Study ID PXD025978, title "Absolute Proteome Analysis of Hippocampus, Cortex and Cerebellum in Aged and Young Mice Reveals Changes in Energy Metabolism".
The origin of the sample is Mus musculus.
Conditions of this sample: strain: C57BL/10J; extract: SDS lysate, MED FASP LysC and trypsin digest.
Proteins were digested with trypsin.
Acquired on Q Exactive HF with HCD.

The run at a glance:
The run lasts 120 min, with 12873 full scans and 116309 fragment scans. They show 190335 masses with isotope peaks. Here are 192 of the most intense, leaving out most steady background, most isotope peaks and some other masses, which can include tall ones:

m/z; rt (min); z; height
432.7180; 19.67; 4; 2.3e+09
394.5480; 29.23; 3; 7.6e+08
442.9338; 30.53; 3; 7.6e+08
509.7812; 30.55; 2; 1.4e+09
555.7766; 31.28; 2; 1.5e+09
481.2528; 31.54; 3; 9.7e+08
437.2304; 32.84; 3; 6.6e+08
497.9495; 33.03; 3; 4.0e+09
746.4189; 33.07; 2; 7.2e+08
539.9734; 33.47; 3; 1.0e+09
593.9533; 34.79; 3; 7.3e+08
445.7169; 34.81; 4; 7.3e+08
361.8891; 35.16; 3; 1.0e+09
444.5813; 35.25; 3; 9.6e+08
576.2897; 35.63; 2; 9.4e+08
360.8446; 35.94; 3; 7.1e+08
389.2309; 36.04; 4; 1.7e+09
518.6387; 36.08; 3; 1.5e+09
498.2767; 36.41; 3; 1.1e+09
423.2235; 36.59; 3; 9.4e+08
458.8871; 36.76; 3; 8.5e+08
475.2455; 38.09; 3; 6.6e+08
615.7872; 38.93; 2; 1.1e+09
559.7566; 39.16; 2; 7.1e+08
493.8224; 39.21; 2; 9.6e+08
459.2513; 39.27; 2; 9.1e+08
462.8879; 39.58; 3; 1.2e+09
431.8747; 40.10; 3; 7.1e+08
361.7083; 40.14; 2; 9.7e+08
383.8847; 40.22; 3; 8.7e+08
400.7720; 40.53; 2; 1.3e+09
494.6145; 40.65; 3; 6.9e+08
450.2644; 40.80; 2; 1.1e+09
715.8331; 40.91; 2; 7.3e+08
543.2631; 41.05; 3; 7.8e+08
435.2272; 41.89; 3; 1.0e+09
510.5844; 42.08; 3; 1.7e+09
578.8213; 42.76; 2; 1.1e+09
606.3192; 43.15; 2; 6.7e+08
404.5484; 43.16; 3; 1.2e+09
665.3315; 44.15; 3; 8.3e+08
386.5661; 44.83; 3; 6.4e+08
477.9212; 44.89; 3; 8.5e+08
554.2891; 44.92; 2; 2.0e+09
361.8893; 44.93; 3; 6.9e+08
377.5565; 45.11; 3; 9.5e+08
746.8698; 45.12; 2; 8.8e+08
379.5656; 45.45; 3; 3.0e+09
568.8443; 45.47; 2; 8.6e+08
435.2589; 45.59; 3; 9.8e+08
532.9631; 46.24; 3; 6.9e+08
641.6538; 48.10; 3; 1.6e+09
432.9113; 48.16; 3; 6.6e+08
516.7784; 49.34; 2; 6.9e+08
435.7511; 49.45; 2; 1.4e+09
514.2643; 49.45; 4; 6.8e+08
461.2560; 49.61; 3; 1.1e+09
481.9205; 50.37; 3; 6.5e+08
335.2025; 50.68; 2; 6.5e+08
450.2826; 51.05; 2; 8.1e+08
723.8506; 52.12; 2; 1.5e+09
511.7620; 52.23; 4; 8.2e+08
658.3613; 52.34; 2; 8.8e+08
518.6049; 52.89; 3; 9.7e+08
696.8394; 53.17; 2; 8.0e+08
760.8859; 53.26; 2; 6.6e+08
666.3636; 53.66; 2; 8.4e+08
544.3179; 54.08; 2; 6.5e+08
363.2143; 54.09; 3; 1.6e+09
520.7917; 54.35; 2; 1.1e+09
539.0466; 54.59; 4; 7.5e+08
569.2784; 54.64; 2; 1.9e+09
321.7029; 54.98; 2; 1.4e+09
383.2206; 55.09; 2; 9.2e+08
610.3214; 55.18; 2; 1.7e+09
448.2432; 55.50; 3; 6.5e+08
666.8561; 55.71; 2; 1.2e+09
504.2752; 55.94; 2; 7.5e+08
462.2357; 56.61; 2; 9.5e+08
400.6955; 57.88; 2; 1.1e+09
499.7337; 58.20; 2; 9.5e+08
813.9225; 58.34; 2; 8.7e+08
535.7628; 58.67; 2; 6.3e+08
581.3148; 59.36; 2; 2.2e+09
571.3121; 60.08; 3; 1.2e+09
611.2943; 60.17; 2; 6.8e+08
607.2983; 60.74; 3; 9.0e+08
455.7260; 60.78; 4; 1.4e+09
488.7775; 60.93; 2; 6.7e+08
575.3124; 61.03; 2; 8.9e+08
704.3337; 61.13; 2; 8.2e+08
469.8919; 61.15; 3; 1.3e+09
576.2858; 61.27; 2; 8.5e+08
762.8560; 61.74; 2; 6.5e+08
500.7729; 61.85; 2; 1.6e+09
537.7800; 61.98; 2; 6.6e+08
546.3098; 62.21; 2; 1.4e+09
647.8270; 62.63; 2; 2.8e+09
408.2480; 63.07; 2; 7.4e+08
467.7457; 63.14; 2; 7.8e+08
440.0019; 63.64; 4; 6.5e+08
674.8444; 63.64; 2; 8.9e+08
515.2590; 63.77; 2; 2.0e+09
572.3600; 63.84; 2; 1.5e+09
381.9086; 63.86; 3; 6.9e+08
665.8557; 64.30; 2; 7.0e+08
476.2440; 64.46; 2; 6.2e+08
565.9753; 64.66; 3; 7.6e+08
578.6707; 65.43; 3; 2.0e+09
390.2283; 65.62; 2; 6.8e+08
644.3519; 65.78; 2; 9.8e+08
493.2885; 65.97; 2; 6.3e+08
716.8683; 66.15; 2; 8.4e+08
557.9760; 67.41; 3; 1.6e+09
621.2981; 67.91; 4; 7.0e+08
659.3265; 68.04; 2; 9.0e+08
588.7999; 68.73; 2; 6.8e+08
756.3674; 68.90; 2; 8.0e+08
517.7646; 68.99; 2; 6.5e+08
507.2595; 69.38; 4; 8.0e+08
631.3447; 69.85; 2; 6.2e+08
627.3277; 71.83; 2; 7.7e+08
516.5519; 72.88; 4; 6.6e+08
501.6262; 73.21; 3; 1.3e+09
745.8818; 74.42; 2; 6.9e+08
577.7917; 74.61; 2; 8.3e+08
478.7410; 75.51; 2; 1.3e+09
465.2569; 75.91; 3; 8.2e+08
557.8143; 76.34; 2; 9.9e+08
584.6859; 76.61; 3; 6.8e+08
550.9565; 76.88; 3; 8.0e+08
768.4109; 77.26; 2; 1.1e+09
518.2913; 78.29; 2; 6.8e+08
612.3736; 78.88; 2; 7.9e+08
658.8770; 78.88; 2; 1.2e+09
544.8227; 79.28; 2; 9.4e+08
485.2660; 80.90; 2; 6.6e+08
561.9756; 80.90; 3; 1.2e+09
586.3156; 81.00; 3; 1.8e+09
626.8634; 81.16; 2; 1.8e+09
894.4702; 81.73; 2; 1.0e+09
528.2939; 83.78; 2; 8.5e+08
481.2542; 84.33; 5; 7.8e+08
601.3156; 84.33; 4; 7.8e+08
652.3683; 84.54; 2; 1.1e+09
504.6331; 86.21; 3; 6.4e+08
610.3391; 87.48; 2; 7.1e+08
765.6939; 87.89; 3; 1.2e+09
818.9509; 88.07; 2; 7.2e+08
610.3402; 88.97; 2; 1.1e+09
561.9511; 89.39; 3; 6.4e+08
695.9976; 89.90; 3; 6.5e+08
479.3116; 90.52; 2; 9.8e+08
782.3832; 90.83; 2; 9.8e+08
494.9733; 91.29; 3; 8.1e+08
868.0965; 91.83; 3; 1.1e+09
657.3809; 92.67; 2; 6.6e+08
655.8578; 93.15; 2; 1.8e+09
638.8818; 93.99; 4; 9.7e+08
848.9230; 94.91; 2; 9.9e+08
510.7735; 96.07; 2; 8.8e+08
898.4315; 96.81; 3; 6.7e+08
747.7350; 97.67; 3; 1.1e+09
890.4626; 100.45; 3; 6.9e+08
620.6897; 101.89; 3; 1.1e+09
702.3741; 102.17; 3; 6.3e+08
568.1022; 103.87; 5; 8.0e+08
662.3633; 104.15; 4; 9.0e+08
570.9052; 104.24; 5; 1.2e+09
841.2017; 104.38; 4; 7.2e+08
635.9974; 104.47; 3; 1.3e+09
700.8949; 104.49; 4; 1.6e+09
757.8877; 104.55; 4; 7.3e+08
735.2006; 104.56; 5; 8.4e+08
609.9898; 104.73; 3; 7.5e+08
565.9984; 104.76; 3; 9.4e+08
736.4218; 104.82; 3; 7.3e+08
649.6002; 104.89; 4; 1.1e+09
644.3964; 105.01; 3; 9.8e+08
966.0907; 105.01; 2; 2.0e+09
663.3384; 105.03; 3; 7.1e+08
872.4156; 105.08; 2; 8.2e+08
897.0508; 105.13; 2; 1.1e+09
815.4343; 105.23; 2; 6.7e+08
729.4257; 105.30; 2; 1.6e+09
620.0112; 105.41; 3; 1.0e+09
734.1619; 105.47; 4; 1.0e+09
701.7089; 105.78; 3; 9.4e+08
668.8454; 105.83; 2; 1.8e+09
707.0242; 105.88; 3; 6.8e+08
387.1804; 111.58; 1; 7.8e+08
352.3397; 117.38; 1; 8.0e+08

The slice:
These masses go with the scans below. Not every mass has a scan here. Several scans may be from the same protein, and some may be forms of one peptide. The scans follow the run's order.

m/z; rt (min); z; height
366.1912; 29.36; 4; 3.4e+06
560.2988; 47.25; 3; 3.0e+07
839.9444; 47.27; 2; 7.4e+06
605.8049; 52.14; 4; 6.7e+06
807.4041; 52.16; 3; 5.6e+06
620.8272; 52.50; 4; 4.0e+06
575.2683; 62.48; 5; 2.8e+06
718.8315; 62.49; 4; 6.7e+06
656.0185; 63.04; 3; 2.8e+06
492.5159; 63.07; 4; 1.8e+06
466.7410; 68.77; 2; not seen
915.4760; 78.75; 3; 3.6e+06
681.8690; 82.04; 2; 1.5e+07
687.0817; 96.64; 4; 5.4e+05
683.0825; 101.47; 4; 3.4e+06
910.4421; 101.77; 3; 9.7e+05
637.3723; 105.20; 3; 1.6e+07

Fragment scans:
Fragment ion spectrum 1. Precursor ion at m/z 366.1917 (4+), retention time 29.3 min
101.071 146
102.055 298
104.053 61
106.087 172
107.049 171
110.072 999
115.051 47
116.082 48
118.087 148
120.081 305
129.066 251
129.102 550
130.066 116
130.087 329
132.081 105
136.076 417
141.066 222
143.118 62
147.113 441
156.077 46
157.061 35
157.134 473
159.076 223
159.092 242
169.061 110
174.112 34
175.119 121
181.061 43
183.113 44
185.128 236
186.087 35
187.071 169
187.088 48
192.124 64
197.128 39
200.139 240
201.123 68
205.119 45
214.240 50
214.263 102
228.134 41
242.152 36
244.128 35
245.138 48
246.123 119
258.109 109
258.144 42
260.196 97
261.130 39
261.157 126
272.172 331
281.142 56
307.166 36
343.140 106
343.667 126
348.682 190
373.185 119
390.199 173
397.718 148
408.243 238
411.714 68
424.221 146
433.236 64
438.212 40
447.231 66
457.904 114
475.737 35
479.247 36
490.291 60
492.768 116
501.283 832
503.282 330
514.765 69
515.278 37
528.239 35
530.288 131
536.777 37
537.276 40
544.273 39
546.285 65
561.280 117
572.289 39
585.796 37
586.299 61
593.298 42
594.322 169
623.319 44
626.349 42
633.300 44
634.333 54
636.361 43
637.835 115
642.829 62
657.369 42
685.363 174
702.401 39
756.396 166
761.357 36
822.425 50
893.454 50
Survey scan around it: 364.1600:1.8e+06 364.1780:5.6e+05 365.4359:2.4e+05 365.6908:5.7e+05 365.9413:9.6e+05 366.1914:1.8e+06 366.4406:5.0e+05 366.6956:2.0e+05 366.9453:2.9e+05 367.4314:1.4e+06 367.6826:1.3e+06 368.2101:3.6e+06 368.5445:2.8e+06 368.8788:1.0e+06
Annotated peaks: 110.07 imm(H) | 501.28 y7^2 | 272.17 y2 | 159.09 imm(W) | 408.24 y6^2 | 685.36 y5-NH3 | 594.32 y8^2 | 175.12 y1 | 492.77 y7-NH3^2 | 637.84 y9^2 | 169.06 b2-NH3 | 546.29 y4 | 586.30 b9-H2O^2 13C | 205.12 y3^2 | 702.40 y5 | 585.80 b9-H2O^2 | 186.09 b2
Top candidate: ANSWWLRHHPR selected as M+2
Chance of being right: 65%
Not ruled out: AN[Deamidated]SWWLRHHPR selected as M+1, 25%
The extra dalton could be deamidation or an isotope peak.
Protein: Bifunctional purine biosynthesis protein ATIC (Atic, Q9CWJ9)

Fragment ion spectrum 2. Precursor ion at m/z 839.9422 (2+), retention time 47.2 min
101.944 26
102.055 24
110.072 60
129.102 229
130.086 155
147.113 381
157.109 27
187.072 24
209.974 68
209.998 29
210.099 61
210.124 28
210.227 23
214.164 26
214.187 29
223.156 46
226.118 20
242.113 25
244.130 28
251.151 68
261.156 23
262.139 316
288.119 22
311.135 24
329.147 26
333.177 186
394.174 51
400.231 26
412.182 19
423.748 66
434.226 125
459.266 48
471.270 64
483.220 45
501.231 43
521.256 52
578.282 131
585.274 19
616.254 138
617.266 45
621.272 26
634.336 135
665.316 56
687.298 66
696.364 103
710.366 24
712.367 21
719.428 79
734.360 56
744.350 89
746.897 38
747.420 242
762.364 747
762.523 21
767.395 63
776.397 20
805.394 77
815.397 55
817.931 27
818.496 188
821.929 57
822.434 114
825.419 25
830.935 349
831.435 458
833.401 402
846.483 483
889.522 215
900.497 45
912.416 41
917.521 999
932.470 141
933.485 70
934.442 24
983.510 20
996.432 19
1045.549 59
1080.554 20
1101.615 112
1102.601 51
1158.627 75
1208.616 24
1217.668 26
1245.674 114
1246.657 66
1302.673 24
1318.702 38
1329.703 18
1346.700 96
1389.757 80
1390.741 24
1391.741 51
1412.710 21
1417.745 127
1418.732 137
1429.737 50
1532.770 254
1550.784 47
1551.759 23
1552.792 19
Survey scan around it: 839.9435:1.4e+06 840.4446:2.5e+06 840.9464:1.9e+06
Annotated peaks: 917.52 b9 | 762.36 y8 | 846.48 b8 | 831.44 precursor-NH3^2 | 833.40 y9 | 147.11 y1 | 830.94 precursor-H2O^2 | 262.14 y2 | 1532.77 b16 | 747.42 b7 | 129.10 y1-H2O | 889.52 a9 | 333.18 y3 | 130.09 y1-NH3 | 932.47 y10 | 1418.73 y15-NH3 | 634.34 b6 | 578.28 y6 | 1417.75 b15 | 434.23 y4 | 1245.67 b13 | 1101.62 b11 | 1346.70 b14 | 744.35 y8-H2O | 1389.76 a15 | 1158.63 b12 | 423.75 b8^2 | 471.27 b5 | 1045.55 y11 | 665.32 y7 | 815.40 y9-H2O | 521.26 y5 | 459.27 b9^2 | 900.50 b9-NH3 | 501.23 internal PSGSTA | 244.13 y2-H2O | 400.23 b4 | 1217.67 a13 | 329.15 internal PSGS | 242.11 internal PSG | 1208.62 y12 | 187.07 internal AD | 288.12 internal TAD | 1329.70 b14-NH3
Top candidate: RSGVAYIVAPSGSTADK
Chance of being right: 99%
Not ruled out: none found
Protein: Bifunctional purine biosynthesis protein ATIC (Atic, Q9CWJ9)

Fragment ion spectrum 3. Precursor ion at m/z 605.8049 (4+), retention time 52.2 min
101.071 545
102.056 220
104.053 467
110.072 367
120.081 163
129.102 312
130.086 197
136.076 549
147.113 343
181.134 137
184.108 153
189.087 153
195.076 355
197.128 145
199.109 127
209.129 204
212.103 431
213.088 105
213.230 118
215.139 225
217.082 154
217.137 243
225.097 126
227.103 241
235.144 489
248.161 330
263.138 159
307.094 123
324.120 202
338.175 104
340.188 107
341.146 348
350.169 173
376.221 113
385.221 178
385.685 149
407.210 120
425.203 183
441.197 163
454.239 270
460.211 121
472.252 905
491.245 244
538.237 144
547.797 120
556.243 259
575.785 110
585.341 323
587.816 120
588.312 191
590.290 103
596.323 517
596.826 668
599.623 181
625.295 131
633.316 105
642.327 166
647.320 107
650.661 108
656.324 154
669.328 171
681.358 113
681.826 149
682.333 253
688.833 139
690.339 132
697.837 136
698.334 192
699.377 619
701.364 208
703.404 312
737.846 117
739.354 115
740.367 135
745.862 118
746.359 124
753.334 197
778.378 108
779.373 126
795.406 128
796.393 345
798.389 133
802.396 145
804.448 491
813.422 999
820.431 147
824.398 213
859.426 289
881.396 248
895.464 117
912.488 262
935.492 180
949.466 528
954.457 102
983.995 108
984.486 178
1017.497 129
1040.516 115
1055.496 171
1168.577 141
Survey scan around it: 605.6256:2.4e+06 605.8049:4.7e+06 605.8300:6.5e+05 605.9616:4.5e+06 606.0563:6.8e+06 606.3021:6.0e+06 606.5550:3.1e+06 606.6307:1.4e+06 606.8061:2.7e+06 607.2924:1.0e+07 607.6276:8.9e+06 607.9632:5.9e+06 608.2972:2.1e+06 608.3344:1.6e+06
Annotated peaks: 813.42 y7 | 472.25 y4 | 699.38 y6 | 136.08 imm(Y) | 101.07 imm(Q) | 212.10 b2 | 110.07 imm(H) | 195.08 b2-NH3 | 341.15 b3 | 796.39 y7-NH3 | 147.11 y1 | 248.16 y2 | 585.34 y5 | 129.10 y1-H2O | 454.24 y4-H2O | 912.49 y8 | 102.06 imm(E) | 324.12 b3-NH3 | 130.09 y1-NH3 | 753.33 b7-NH3 | 385.22 y3 | 120.08 imm(F) | 656.32 b6 | 184.11 a2 | 681.83 b12-H2O^2 | 795.41 y7-H2O | 746.36 b13-NH3^2 | 407.21 y7^2 | 745.86 b13-H2O^2 | 895.46 y8-NH3 | 1040.52 y18^2 | 739.35 y13-NH3^2 | 681.36 y6-H2O | 984.00 y17^2 | 340.19 internal PEI | 647.32 b11^2
Top candidate: NPEITTNRFYGSQVNNISHTK
Chance of being right: 99%
Not ruled out: none found
Protein: Actin nucleation-promoting factor WASL (Wasl, Q91YD9)

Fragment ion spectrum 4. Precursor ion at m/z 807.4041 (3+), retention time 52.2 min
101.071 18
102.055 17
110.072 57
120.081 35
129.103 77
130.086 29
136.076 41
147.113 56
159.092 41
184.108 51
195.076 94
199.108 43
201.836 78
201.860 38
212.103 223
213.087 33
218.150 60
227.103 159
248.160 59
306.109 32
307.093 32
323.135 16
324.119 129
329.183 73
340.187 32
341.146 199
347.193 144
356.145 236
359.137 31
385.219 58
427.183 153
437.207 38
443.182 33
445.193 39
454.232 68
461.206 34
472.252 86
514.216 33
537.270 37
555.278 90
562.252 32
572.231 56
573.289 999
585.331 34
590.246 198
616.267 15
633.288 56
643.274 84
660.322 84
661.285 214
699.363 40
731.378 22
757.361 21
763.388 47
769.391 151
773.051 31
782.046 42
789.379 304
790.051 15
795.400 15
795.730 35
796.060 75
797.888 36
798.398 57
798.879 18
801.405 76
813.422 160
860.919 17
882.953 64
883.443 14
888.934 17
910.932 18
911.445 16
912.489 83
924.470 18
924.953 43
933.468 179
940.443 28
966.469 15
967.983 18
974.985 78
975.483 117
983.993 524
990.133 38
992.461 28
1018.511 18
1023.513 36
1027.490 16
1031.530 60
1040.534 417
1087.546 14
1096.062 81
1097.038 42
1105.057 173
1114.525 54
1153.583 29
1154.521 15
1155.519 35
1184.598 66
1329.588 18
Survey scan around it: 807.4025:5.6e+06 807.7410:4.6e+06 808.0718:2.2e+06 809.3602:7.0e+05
The same neutral mass as scan 3, in a different charge state and at about the same time. Shared peaks include scan 3's y1, y2, y3, y4, y5, y7, y8 and y17^2.
Annotated peaks: 983.99 y17^2 | 212.10 b2 | 341.15 b3 | 933.47 y16^2 | 1105.06 y19^2 | 813.42 y7 | 227.10 internal PE | 769.39 y20^3 | 324.12 b3-NH3 | 975.48 y17-NH3^2 | 195.08 b2-NH3 | 555.28 b5 | 472.25 y4 | 912.49 y8 | 1096.06 y19-H2O^2 | 974.99 b17^2 | 129.10 y1-H2O | 801.41 precursor-H2O^3 | 454.23 b4 | 1184.60 y11 | 882.95 y15^2 | 1031.53 y18-H2O^2 | 248.16 y2 | 385.22 y3 | 110.07 imm(H) | 147.11 y1 | 184.11 a2 | 199.11 internal PE-CO | 924.95 y16-NH3^2 | 136.08 imm(Y) | 437.21 b4-NH3 | 537.27 b9^2 | 1023.51 y9-NH3 | 120.08 imm(F) | 585.33 y5 | 340.19 internal PEI | 130.09 y1-NH3 | 1153.58 y20^2 | 101.07 imm(Q) | 924.47 y16-H2O^2 | 102.06 imm(E) | 323.14 b3-H2O | 966.47 b17-NH3^2
Top candidate: NPEITTNRFYGSQVNNISHTK
Chance of being right: 99%
Not ruled out: none found
Protein: Actin nucleation-promoting factor WASL (Wasl, Q91YD9)

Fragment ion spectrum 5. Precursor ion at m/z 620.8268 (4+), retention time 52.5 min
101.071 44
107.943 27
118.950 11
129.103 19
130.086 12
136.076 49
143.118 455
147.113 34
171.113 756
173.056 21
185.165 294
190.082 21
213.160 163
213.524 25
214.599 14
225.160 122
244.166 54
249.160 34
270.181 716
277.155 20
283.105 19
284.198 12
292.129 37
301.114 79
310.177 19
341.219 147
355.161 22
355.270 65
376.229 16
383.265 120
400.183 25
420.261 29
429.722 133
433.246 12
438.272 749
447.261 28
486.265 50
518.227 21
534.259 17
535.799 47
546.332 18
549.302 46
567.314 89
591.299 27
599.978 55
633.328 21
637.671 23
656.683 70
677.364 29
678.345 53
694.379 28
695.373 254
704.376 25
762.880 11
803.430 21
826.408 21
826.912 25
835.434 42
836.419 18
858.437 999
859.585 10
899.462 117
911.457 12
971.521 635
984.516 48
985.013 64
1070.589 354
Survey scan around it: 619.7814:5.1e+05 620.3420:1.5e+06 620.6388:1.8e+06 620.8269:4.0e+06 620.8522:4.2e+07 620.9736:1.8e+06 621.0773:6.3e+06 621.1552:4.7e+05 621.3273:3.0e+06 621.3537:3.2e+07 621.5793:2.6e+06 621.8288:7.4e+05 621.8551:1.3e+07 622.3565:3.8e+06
Annotated peaks: 899.46 y17^2 | 301.11 b3 | 656.68 y19^3 | 985.01 y19^2 13C | 599.98 y17^3 | 984.52 y19^2 | 101.07 imm(Q) | 835.43 y15^2 | 147.11 y1 | 694.38 y20^3 | 400.18 b4 | 826.91 y15-NH3^2 | 637.67 y18^3 | 173.06 b2 | 129.10 y1-H2O | 283.11 b3-H2O | 130.09 y1-NH3 | 911.46 b18^2
Top candidate: DGQVIGIGAGQQSRIHCTRLAGDK
Chance of being right: 90%
Not ruled out: none found
Protein: Bifunctional purine biosynthesis protein ATIC (Atic, Q9CWJ9)
Another precursor seems to contribute: AVVIYQEPPPK [z=2] - 171.11 b2 | 244.17 y2 | 270.18 b3 | 341.22 y3 | 383.27 b4 | 438.27 y4 | 546.33 b5 | 567.31 y5 | 695.37 y6 | 803.43 b7 | 858.44 y7 | 971.52 y8 | 1070.59 y9

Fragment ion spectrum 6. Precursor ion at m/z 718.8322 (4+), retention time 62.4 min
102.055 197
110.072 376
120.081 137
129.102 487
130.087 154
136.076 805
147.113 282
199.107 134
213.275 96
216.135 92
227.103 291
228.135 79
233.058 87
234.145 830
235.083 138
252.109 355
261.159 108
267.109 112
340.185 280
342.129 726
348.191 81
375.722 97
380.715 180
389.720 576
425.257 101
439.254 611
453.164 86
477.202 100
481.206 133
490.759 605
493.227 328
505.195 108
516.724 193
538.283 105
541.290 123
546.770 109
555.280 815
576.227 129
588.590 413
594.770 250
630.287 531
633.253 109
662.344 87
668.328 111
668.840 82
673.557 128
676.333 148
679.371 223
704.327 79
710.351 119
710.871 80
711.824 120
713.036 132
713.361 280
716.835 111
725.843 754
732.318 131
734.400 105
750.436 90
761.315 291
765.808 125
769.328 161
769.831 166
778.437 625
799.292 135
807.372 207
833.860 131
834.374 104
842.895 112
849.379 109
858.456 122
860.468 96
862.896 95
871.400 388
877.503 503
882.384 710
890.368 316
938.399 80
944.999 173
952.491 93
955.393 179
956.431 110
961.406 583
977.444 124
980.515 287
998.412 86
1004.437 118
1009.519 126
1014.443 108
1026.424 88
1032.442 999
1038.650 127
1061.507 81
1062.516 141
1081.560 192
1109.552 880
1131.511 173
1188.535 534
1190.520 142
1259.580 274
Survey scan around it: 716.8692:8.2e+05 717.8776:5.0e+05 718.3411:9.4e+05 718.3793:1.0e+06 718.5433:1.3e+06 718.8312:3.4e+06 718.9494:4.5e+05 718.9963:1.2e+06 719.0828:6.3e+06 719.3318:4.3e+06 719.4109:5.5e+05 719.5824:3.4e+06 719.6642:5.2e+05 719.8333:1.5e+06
Annotated peaks: 1032.44 y10 | 1109.55 b10 | 234.15 y2 | 555.28 b10^2 | 136.08 imm(Y) | 725.84 b13^2 | 342.13 internal PED | 882.38 y17^2 | 778.44 b7 | 439.25 b8^2 | 490.76 b9^2 | 961.41 y9 | 389.72 b7^2 | 1188.54 y12 | 630.29 y6 | 877.50 b8 | 129.10 y1-H2O | 588.59 y17^3 | 871.40 b16^2 | 110.07 imm(H) | 252.11 b2 | 493.23 y5 | 890.37 y8 | 227.10 internal EP | 980.52 b9 | 147.11 y1 | 340.19 b6^2 | 1259.58 y13 | 594.77 y12^2 | 679.37 b6 | 807.37 b14^2 | 102.06 imm(E) | 516.72 y10^2 | 1081.56 a10 | 380.72 b7-H2O^2 | 1131.51 y11 | 769.83 y15^2 13C | 769.33 y15^2 | 130.09 y1-NH3 | 235.08 b2-NH3 | 199.11 internal EP-CO | 481.21 y9^2 | 833.86 y16^2 | 576.23 internal PEDYA | 711.82 y14^2 | 842.90 b15^2 | 668.33 b12^2 | 716.84 b13-H2O^2 | 633.25 internal PEDYAG | 546.77 b10-NH3^2 | 505.20 internal PEDY | 1014.44 y10-H2O | 834.37 b15-NH3^2 | 860.47 b8-NH3 | 862.90 b16-NH3^2 | 216.14 y2-H2O | 750.44 a7 | 662.34 b6-NH3 | 233.06 internal CE | 998.41 y19^2 | 938.40 y18-NH3^2 | 228.14 internal AGV
Top candidate: NHARVTVVCEPEDYAGVAAEMHGSDSK
Chance of being right: 99%
Not ruled out: none found
Protein: Bifunctional purine biosynthesis protein ATIC (Atic, Q9CWJ9)

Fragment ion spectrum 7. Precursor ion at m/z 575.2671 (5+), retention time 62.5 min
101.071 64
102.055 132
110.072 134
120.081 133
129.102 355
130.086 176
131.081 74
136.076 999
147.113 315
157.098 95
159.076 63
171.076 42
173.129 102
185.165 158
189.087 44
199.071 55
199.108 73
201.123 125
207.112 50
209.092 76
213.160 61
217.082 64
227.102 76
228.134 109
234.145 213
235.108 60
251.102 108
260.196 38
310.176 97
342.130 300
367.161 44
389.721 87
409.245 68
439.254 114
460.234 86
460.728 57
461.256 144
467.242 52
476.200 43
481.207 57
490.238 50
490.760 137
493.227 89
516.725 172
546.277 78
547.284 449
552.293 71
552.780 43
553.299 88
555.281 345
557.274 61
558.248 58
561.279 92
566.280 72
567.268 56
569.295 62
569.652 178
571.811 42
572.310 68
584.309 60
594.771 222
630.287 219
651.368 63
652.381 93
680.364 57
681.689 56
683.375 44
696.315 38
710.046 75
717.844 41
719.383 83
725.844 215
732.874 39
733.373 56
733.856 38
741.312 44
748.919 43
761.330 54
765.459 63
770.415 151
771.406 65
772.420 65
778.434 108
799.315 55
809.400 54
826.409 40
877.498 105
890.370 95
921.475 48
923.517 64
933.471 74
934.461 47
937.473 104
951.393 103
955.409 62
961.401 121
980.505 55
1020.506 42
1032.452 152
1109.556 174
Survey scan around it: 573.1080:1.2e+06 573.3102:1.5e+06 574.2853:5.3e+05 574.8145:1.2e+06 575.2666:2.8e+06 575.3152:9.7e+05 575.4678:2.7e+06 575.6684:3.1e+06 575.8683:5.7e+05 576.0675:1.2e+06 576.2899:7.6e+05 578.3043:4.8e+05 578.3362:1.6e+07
Same neutral mass as scan 6, in a different charge state and at about the same time. Shared peaks include that scan's y5, y6, y8, y9, y9^2, y10, y10^2 and y12^2.
Annotated peaks: 136.08 imm(Y) | 129.10 y1-H2O | 555.28 b10^2 | 147.11 y1 | 342.13 internal PED | 594.77 y12^2 | 630.29 y6 | 725.84 b13^2 | 234.15 y2 | 130.09 y1-NH3 | 1109.56 b10 | 516.73 y10^2 | 1032.45 y10 | 490.76 b9^2 | 110.07 imm(H) | 102.06 imm(E) | 201.12 internal VT | 961.40 y9 | 439.25 b8^2 | 228.13 internal AGV | 778.43 b7 | 877.50 b8 | 173.13 internal VT-CO | 157.10 internal GV | 890.37 y8 | 493.23 y5 | 389.72 b7^2 | 546.28 b10-H2O^2 | 209.09 internal EP-H2O | 227.10 internal EP | 199.11 internal EP-CO | 235.11 internal YA | 481.21 y9^2 | 980.51 b9 | 761.33 y7 | 207.11 internal YA-CO | 476.20 y5-NH3
Top candidate: NHARVTVVCEPEDYAGVAAEMHGSDSK
Chance of being right: 99%
Not ruled out: none found
Protein: Bifunctional purine biosynthesis protein ATIC (Atic, Q9CWJ9)

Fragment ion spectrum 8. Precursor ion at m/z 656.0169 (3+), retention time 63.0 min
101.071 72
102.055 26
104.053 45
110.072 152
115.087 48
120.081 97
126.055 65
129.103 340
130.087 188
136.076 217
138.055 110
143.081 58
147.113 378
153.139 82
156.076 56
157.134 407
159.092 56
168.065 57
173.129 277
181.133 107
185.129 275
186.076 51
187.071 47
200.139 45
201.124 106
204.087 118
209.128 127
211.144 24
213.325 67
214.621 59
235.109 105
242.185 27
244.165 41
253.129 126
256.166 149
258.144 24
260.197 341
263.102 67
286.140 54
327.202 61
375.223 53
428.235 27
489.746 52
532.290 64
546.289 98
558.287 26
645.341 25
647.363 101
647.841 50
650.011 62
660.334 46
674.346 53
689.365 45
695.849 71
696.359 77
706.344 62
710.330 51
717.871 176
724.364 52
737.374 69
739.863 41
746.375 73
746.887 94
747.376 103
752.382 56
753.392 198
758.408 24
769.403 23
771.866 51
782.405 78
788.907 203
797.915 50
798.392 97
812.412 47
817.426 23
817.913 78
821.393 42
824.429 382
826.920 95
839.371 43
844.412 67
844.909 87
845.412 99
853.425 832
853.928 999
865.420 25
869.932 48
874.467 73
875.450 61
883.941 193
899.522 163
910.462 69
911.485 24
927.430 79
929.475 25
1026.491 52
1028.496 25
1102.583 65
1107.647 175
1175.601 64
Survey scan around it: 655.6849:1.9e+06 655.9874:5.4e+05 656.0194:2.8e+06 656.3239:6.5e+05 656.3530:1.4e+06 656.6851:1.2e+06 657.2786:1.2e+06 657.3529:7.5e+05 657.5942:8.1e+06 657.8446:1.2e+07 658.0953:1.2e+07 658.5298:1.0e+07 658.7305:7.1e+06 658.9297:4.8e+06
Annotated peaks: 853.93 b16^2 13C | 853.43 b16^2 | 147.11 y1 | 260.20 y2 | 129.10 y1-H2O | 130.09 y1-NH3 | 845.41 b16-NH3^2 13C | 546.29 b10^2 | 826.92 y16^2 | 844.91 b16-NH3^2 | 817.91 y16-H2O^2 | 746.38 b14^2 | 874.47 y8 | 695.85 b13^2 | 737.37 b14-H2O^2 | 844.41 b16-H2O^2 | 650.01 precursor-NH3^3 | 214.62 b3^2 | 375.22 y3 | 489.75 b9^2 | 660.33 b12^2 | 104.05 imm(M) | 242.19 y2-H2O | 428.24 b3 | 769.40 y15^2
Top candidate: RRDAPNGPNLPMATVDIK selected as M+1
Chance of being right: 99%
Not ruled out: none found
Protein: Actin nucleation-promoting factor WASL (Wasl, Q91YD9)

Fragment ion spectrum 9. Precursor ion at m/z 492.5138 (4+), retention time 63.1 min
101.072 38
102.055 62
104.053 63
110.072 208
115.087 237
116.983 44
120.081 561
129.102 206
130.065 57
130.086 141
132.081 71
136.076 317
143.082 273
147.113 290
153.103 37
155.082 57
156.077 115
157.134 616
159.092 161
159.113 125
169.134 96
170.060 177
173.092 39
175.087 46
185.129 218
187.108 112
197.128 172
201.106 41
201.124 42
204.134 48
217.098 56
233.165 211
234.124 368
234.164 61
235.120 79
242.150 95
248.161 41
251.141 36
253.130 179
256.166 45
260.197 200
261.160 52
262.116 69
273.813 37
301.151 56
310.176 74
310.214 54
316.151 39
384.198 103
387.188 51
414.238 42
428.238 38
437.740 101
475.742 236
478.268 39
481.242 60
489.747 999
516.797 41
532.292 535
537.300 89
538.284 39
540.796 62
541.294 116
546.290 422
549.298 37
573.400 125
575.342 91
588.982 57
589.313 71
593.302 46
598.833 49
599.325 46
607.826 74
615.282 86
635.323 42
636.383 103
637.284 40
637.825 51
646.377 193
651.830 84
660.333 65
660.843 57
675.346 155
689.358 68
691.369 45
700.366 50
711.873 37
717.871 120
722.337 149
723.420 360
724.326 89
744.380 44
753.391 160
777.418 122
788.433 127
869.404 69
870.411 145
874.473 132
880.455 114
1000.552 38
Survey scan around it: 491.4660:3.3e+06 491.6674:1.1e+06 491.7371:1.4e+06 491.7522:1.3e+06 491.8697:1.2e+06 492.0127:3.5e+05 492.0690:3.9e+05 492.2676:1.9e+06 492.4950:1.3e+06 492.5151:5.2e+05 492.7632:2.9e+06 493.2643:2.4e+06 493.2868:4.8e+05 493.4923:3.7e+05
Annotated peaks: 489.75 b9^2 | 546.29 b10^2 | 147.11 y1 | 129.10 y1-H2O | 260.20 y2 | 646.38 y6 | 130.09 y1-NH3 | 874.47 y8 | 777.42 y7 | 384.20 b7^2 | 437.74 y8^2 | 575.34 y5 | 615.28 internal PMATVD | 660.33 b12^2 | 104.05 imm(M) | 387.19 internal ATVD | 593.30 internal PNGPNL | 316.15 internal TVD | 428.24 b3
Top candidate: RRDAPNGPNLPMATVDIK selected as M+2
Chance of being right: 90%
Not ruled out: none found
Protein: Actin nucleation-promoting factor WASL (Wasl, Q91YD9)

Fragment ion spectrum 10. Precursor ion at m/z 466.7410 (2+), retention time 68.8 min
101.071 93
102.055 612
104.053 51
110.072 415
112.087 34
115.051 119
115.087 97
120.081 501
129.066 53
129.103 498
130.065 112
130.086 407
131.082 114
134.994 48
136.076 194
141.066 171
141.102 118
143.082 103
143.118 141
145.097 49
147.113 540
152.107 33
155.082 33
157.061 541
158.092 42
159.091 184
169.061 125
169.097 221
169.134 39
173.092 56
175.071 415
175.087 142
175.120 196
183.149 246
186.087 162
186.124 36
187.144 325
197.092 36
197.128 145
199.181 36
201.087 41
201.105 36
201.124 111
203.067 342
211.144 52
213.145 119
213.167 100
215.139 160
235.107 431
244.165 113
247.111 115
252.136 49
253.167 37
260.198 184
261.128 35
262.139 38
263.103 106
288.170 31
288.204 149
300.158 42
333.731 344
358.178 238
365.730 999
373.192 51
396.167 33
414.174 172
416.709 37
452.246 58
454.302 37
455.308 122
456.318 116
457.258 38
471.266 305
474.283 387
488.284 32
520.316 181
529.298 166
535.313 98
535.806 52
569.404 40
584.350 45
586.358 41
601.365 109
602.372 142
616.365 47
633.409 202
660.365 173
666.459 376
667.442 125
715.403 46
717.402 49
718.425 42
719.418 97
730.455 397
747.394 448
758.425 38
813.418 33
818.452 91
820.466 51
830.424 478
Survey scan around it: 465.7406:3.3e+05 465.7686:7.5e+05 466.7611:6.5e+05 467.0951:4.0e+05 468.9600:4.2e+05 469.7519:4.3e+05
Annotated peaks: 747.39 y5 | 474.28 y3 | 175.12 y1 | 159.09 imm(W) | 660.37 y4 | 186.09 b2 | 288.20 y2 | 169.06 b2-NH3 | 158.09 a2 | 457.26 y3-NH3 | 112.09 imm(R-NH3)
Top candidate: ANSWWLR
Chance of being right: 90%
Not ruled out: none found
Protein: Bifunctional purine biosynthesis protein ATIC (Atic, Q9CWJ9)

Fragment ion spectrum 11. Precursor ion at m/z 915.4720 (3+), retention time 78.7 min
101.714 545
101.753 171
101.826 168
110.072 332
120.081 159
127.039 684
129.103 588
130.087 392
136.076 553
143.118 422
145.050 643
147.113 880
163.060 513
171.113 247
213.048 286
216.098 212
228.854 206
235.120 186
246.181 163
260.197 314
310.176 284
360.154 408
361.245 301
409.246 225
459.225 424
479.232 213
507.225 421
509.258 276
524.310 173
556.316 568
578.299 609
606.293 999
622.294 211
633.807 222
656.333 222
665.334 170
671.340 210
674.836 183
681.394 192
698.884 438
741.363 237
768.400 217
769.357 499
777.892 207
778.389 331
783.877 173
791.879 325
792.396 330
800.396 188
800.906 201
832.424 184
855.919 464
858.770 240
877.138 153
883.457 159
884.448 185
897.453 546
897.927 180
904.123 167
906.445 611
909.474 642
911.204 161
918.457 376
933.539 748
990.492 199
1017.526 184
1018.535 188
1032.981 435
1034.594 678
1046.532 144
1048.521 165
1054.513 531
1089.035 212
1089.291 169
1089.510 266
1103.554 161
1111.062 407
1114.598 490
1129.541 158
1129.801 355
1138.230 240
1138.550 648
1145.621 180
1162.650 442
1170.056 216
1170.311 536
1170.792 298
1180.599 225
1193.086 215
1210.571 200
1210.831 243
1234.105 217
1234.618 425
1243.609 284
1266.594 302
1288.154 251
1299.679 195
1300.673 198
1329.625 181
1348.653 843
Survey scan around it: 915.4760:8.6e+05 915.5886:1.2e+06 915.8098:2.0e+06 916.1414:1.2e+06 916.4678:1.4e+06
Annotated peaks: 147.11 y1 | 1348.65 b12 | 933.54 y8 | 1034.59 y9 | 909.47 precursor-H2O^3 | 906.45 b16^2 | 129.10 y1-H2O | 136.08 imm(Y) | 1054.51 b19^2 | 1114.60 y19^2 | 855.92 b15^2 | 1162.65 y10 | 698.88 y12^2 | 1234.62 b11 | 143.12 a2 | 1111.06 b20^2 | 130.09 y1-NH3 | 110.07 imm(H) | 791.88 b14^2 | 260.20 y2 | 361.25 y3 | 171.11 b2 | 858.77 y22^3 | 1234.11 b22-H2O^2 | 990.49 b18^2 | 674.84 b12^2 | 897.93 b16-NH3^2 | 1145.62 y10-NH3 | 524.31 y4 | 1103.55 b10 | 1046.53 b9
Top candidate: GISQMPLRYGMNPHQTPAQLYTLK
Chance of being right: 99%
Not ruled out: none found
Protein: Bifunctional purine biosynthesis protein ATIC (Atic, Q9CWJ9)

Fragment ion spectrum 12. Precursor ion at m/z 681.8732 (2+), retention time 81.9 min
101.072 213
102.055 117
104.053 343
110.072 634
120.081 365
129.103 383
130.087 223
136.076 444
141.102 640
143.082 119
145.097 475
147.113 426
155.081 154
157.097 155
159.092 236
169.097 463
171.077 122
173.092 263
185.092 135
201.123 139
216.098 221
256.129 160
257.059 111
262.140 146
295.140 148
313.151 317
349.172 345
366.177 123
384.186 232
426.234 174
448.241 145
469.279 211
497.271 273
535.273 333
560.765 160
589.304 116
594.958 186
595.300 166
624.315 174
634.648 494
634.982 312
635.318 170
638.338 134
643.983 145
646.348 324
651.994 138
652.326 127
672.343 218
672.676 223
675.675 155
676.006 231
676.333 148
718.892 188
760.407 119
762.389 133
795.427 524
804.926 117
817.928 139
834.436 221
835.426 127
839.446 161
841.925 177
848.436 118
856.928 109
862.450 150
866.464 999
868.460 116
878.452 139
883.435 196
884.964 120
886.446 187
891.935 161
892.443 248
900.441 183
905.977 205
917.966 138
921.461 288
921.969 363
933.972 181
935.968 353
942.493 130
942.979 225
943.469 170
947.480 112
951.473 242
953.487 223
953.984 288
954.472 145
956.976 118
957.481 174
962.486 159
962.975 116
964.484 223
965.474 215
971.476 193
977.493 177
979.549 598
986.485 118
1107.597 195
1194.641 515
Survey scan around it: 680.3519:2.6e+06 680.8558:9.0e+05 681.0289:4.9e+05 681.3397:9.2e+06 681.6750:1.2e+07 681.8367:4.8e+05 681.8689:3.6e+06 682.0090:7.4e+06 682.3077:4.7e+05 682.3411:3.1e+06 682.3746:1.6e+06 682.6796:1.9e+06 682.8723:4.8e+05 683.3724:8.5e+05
Annotated peaks: 866.46 y8 | 141.10 a2 | 979.55 y9 | 795.43 y7 | 1194.64 y11 | 169.10 b2 | 147.11 y1 | 129.10 y1-H2O | 120.08 imm(F) | 349.17 y3 | 535.27 y5 | 646.35 y12^2 | 313.15 internal PSQ | 497.27 b5 | 384.19 b4 | 130.09 y1-NH3 | 101.07 imm(Q) | 469.28 a5 | 1107.60 y10 | 426.23 internal PSQL | 256.13 b3 | 295.14 internal PSQ-H2O | 262.14 y2 | 448.24 y4 | 366.18 b4-H2O | 589.30 y11-NH3^2
Top candidate: APSQLALFSVSDK
Chance of being right: 90%
Not ruled out: none found
Protein: Bifunctional purine biosynthesis protein ATIC (Atic, Q9CWJ9)

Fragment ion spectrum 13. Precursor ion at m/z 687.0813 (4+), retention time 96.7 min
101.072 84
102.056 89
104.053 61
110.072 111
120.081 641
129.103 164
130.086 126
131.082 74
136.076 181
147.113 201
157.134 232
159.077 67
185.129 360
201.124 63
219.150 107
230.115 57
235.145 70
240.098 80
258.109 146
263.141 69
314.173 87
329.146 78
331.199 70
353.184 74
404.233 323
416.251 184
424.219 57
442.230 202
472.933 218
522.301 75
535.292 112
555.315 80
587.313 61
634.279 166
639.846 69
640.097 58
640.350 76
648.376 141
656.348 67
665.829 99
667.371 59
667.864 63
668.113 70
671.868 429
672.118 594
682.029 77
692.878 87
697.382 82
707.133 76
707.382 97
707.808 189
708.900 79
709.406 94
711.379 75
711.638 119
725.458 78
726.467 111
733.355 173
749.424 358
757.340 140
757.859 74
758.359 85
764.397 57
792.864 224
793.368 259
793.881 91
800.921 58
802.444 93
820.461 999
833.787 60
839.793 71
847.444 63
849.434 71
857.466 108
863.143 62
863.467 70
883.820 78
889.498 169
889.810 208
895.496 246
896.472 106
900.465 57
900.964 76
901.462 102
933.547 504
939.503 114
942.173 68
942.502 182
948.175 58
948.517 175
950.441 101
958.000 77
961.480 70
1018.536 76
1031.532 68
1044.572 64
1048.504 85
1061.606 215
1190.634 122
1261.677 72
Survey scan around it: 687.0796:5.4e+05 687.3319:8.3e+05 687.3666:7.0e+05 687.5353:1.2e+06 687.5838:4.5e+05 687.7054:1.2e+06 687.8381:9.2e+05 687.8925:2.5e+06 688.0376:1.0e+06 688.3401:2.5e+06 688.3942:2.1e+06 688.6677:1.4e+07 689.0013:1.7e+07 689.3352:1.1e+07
Annotated peaks: 120.08 imm(F) | 793.37 b15^2 13C | 792.86 b15^2 | 147.11 y1 | 707.81 b13^2 | 416.25 y4 | 733.36 y7 | 634.28 b12^2 | 129.10 y1-H2O | 757.34 b14^2 | 130.09 y1-NH3 | 950.44 b18^2 | 314.17 b6^2 | 1048.50 y10 | 961.48 y9 | 201.12 y2-NH3 | 104.05 imm(M)
Top candidate: ARGADRM[Oxidation]SSFGDFVALSDICDVPTAK
Chance of being right: 90%
Not ruled out: none found
Protein: Bifunctional purine biosynthesis protein ATIC (Atic, Q9CWJ9)
Another precursor seems to contribute: LAEQIATLCATLK [z=2] - 185.13 b2 | 442.23 b4 | 535.29 y5 | 555.32 b5 | 648.38 y6 | 749.42 y7 | 820.46 y8 | 933.55 y9 | 1061.61 y10 | 1261.68 y12

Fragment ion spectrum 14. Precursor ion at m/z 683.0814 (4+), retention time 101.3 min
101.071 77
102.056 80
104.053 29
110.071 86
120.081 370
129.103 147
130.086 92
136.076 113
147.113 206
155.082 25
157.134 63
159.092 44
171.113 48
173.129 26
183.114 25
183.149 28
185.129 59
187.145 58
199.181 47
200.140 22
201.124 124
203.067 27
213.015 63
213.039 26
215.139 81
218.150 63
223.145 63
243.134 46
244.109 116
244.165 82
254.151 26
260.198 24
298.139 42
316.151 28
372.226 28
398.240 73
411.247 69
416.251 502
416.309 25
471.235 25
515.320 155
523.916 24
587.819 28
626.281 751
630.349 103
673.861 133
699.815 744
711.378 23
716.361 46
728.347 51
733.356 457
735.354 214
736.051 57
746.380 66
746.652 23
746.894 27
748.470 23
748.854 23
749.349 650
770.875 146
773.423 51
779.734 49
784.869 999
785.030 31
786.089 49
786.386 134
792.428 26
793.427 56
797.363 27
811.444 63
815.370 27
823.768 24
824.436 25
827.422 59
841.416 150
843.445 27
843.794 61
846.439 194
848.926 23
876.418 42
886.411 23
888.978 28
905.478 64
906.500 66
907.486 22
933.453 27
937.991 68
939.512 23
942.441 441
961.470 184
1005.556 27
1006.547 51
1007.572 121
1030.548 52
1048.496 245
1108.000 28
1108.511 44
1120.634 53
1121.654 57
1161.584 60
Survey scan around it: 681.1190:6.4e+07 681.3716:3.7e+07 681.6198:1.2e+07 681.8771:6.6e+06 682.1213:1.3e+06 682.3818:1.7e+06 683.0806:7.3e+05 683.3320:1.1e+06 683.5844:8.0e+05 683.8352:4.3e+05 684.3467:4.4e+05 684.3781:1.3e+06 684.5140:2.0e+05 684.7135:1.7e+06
Against scan 13, the neutral mass is about 16.00 Da lighter. Recurring here: scan 13's y1, y4, y7, y9 and y10. Moved by the same mass, divided by the ion's charge: scan 13's b12^2 to 626.28, b13^2 to 699.82, b14^2 to 749.35, b15^2 to 784.87, b18^2 to 942.44.
Annotated peaks: 784.87 b15^2 | 626.28 b12^2 | 699.82 b13^2 | 749.35 b14^2 | 416.25 y4 | 733.36 y7 | 942.44 b18^2 | 120.08 imm(F) | 1048.50 y10 | 147.11 y1 | 846.44 y8 | 961.47 y9 | 515.32 y5 | 841.42 b16^2 | 129.10 y1-H2O | 201.12 y2-NH3 | 630.35 y6 | 130.09 y1-NH3 | 398.24 y4-H2O | 218.15 y2 | 157.13 internal AL-CO | 1161.58 y11 | 185.13 internal AL | 171.11 internal VA | 1108.51 b21^2 13C | 876.42 b17-NH3^2 | 298.14 internal LSD-H2O | 104.05 imm(M) | 1108.00 b21^2 | 316.15 internal LSD | 203.07 internal SD | 471.24 b5 | 200.14 y2-H2O
Top candidate: ARGADRMSSFGDFVALSDICDVPTAK
Chance of being right: 99%
Not ruled out: none found
Protein: Bifunctional purine biosynthesis protein ATIC (Atic, Q9CWJ9)

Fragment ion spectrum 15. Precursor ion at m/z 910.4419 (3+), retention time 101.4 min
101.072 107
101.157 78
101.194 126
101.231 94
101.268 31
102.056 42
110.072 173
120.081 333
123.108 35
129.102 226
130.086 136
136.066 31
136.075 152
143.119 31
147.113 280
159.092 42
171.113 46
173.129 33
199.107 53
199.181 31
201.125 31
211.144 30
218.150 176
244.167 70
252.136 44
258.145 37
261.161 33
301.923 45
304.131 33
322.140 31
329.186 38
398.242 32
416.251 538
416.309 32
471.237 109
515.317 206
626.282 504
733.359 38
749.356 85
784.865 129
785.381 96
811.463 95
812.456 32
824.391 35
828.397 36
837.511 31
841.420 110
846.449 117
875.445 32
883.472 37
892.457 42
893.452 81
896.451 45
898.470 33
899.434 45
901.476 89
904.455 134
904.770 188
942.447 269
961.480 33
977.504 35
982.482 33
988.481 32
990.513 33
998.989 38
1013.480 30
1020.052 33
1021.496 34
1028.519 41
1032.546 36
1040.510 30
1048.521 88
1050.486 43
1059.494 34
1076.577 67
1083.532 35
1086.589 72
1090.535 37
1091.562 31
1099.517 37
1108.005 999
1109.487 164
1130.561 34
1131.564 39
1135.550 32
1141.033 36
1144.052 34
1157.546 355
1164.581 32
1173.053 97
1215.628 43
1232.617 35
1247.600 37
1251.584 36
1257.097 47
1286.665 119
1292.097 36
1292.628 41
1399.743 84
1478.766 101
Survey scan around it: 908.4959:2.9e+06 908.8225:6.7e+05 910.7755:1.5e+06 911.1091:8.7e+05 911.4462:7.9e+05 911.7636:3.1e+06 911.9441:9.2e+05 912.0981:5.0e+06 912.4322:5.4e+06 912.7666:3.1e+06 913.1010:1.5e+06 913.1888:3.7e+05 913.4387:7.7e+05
The same neutral mass as scan 14, at another charge and at about the same time. Recurring here: scan 14's b21^2, y1, y2, y4, y5, y7, y8 and y9.
Annotated peaks: 1108.01 b21^2 | 416.25 y4 | 626.28 b12^2 | 1157.55 b22^2 | 120.08 imm(F) | 147.11 y1 | 942.45 b18^2 | 129.10 y1-H2O | 515.32 y5 | 904.77 precursor-NH3^3 | 218.15 y2 | 130.09 y1-NH3 | 784.87 b15^2 | 846.45 y8 | 841.42 b16^2 | 471.24 b5 | 1478.77 y14 | 749.36 b14^2 | 199.11 internal PT | 171.11 internal VA | 899.43 y17^2 | 1050.49 b20^2 | 998.99 b19^2 | 733.36 y7 | 1247.60 b24-H2O^2 | 1292.10 b25^2 | 1251.58 y24^2 | 1232.62 y12 | 961.48 y9 | 304.13 internal SSF-H2O | 398.24 y4-H2O | 322.14 internal SSF | 201.13 y2-NH3 | 143.12 internal VA-CO
Top candidate: ARGADRMSSFGDFVALSDICDVPTAK
Chance of being right: 99%
Not ruled out: none found
Protein: Bifunctional purine biosynthesis protein ATIC (Atic, Q9CWJ9)

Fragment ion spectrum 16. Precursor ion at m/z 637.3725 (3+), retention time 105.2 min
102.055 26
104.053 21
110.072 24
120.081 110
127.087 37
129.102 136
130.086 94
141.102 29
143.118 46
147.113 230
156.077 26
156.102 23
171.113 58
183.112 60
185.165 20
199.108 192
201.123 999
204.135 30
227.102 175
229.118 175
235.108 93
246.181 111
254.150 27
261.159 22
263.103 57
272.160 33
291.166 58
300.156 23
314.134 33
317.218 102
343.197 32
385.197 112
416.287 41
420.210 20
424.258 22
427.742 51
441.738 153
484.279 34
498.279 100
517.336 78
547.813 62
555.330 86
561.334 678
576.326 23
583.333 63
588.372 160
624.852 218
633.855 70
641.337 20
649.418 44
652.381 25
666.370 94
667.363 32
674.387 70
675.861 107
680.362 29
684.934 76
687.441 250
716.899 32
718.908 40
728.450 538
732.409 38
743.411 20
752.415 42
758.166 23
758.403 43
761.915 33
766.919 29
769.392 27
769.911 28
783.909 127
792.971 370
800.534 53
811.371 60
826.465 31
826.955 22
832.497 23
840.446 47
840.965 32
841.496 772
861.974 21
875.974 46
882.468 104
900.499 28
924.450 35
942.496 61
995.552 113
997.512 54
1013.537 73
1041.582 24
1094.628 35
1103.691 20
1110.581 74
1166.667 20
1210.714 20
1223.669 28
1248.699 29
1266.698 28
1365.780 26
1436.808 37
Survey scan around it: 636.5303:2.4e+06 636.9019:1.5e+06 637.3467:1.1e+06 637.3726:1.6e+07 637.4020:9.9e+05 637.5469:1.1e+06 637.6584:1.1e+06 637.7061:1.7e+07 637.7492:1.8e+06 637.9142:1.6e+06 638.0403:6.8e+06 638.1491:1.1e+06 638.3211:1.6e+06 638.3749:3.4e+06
Annotated peaks: 201.12 a2 | 841.50 y16^2 | 561.33 y16^3 | 728.45 y14^2 | 792.97 y15^2 | 687.44 y7 | 147.11 y1 | 199.11 internal PE-CO | 227.10 internal PE | 229.12 b2 | 588.37 y6 | 441.74 b8^2 | 129.10 y1-H2O | 246.18 y2 | 882.47 b8 | 317.22 y3 | 130.09 y1-NH3 | 517.34 y5 | 684.93 y13^2 | 1110.58 b10 | 171.11 internal VA | 143.12 internal VA-CO | 649.42 y12^2 | 416.29 y4 | 314.13 internal PES | 272.16 internal SAL | 343.20 internal ATVA | 1223.67 b11 | 254.15 internal SAL-H2O | 102.06 imm(E) | 832.50 y16-H2O^2
Top candidate: DLPESALRDLIVATVAVK
Chance of being right: 98%
Not ruled out: none found
Protein: Bifunctional purine biosynthesis protein ATIC (Atic, Q9CWJ9)

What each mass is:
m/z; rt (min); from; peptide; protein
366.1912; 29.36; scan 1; ANSWWLRHHPR selected as M+2 (uncertain); Atic
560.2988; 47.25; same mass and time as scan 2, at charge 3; RSGVAYIVAPSGSTADK; Atic
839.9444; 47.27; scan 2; RSGVAYIVAPSGSTADK; Atic
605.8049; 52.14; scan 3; NPEITTNRFYGSQVNNISHTK; Wasl
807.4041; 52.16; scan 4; NPEITTNRFYGSQVNNISHTK; Wasl
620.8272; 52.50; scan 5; DGQVIGIGAGQQSRIHCTRLAGDK; Atic
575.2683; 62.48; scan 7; NHARVTVVCEPEDYAGVAAEMHGSDSK; Atic
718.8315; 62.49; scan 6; NHARVTVVCEPEDYAGVAAEMHGSDSK; Atic
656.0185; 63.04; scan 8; RRDAPNGPNLPMATVDIK selected as M+1; Wasl
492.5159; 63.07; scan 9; RRDAPNGPNLPMATVDIK selected as M+2; Wasl
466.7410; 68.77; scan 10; ANSWWLR; Atic
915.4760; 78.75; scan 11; GISQMPLRYGMNPHQTPAQLYTLK; Atic
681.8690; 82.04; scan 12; APSQLALFSVSDK; Atic
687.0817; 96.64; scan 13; ARGADRM[Oxidation]SSFGDFVALSDICDVPTAK; Atic
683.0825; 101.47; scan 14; ARGADRMSSFGDFVALSDICDVPTAK; Atic
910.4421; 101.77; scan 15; ARGADRMSSFGDFVALSDICDVPTAK; Atic
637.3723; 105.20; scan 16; DLPESALRDLIVATVAVK; Atic

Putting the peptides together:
- Scans 1, 2, 5, 6, 7, 10, 11, 12, 13, 14, 15 and 16: 9 peptides of Bifunctional purine biosynthesis protein ATIC (Atic, Q9CWJ9). These scans cover residues 2-14, 138-164, 200-223, 306-331, 409-426, 438-472 and 553-569 of its 592 residues.
- Scans 3, 4, 8 and 9: 2 peptides of Actin nucleation-promoting factor WASL (Wasl, Q91YD9). These scans cover residues 145-183 of its 501 residues.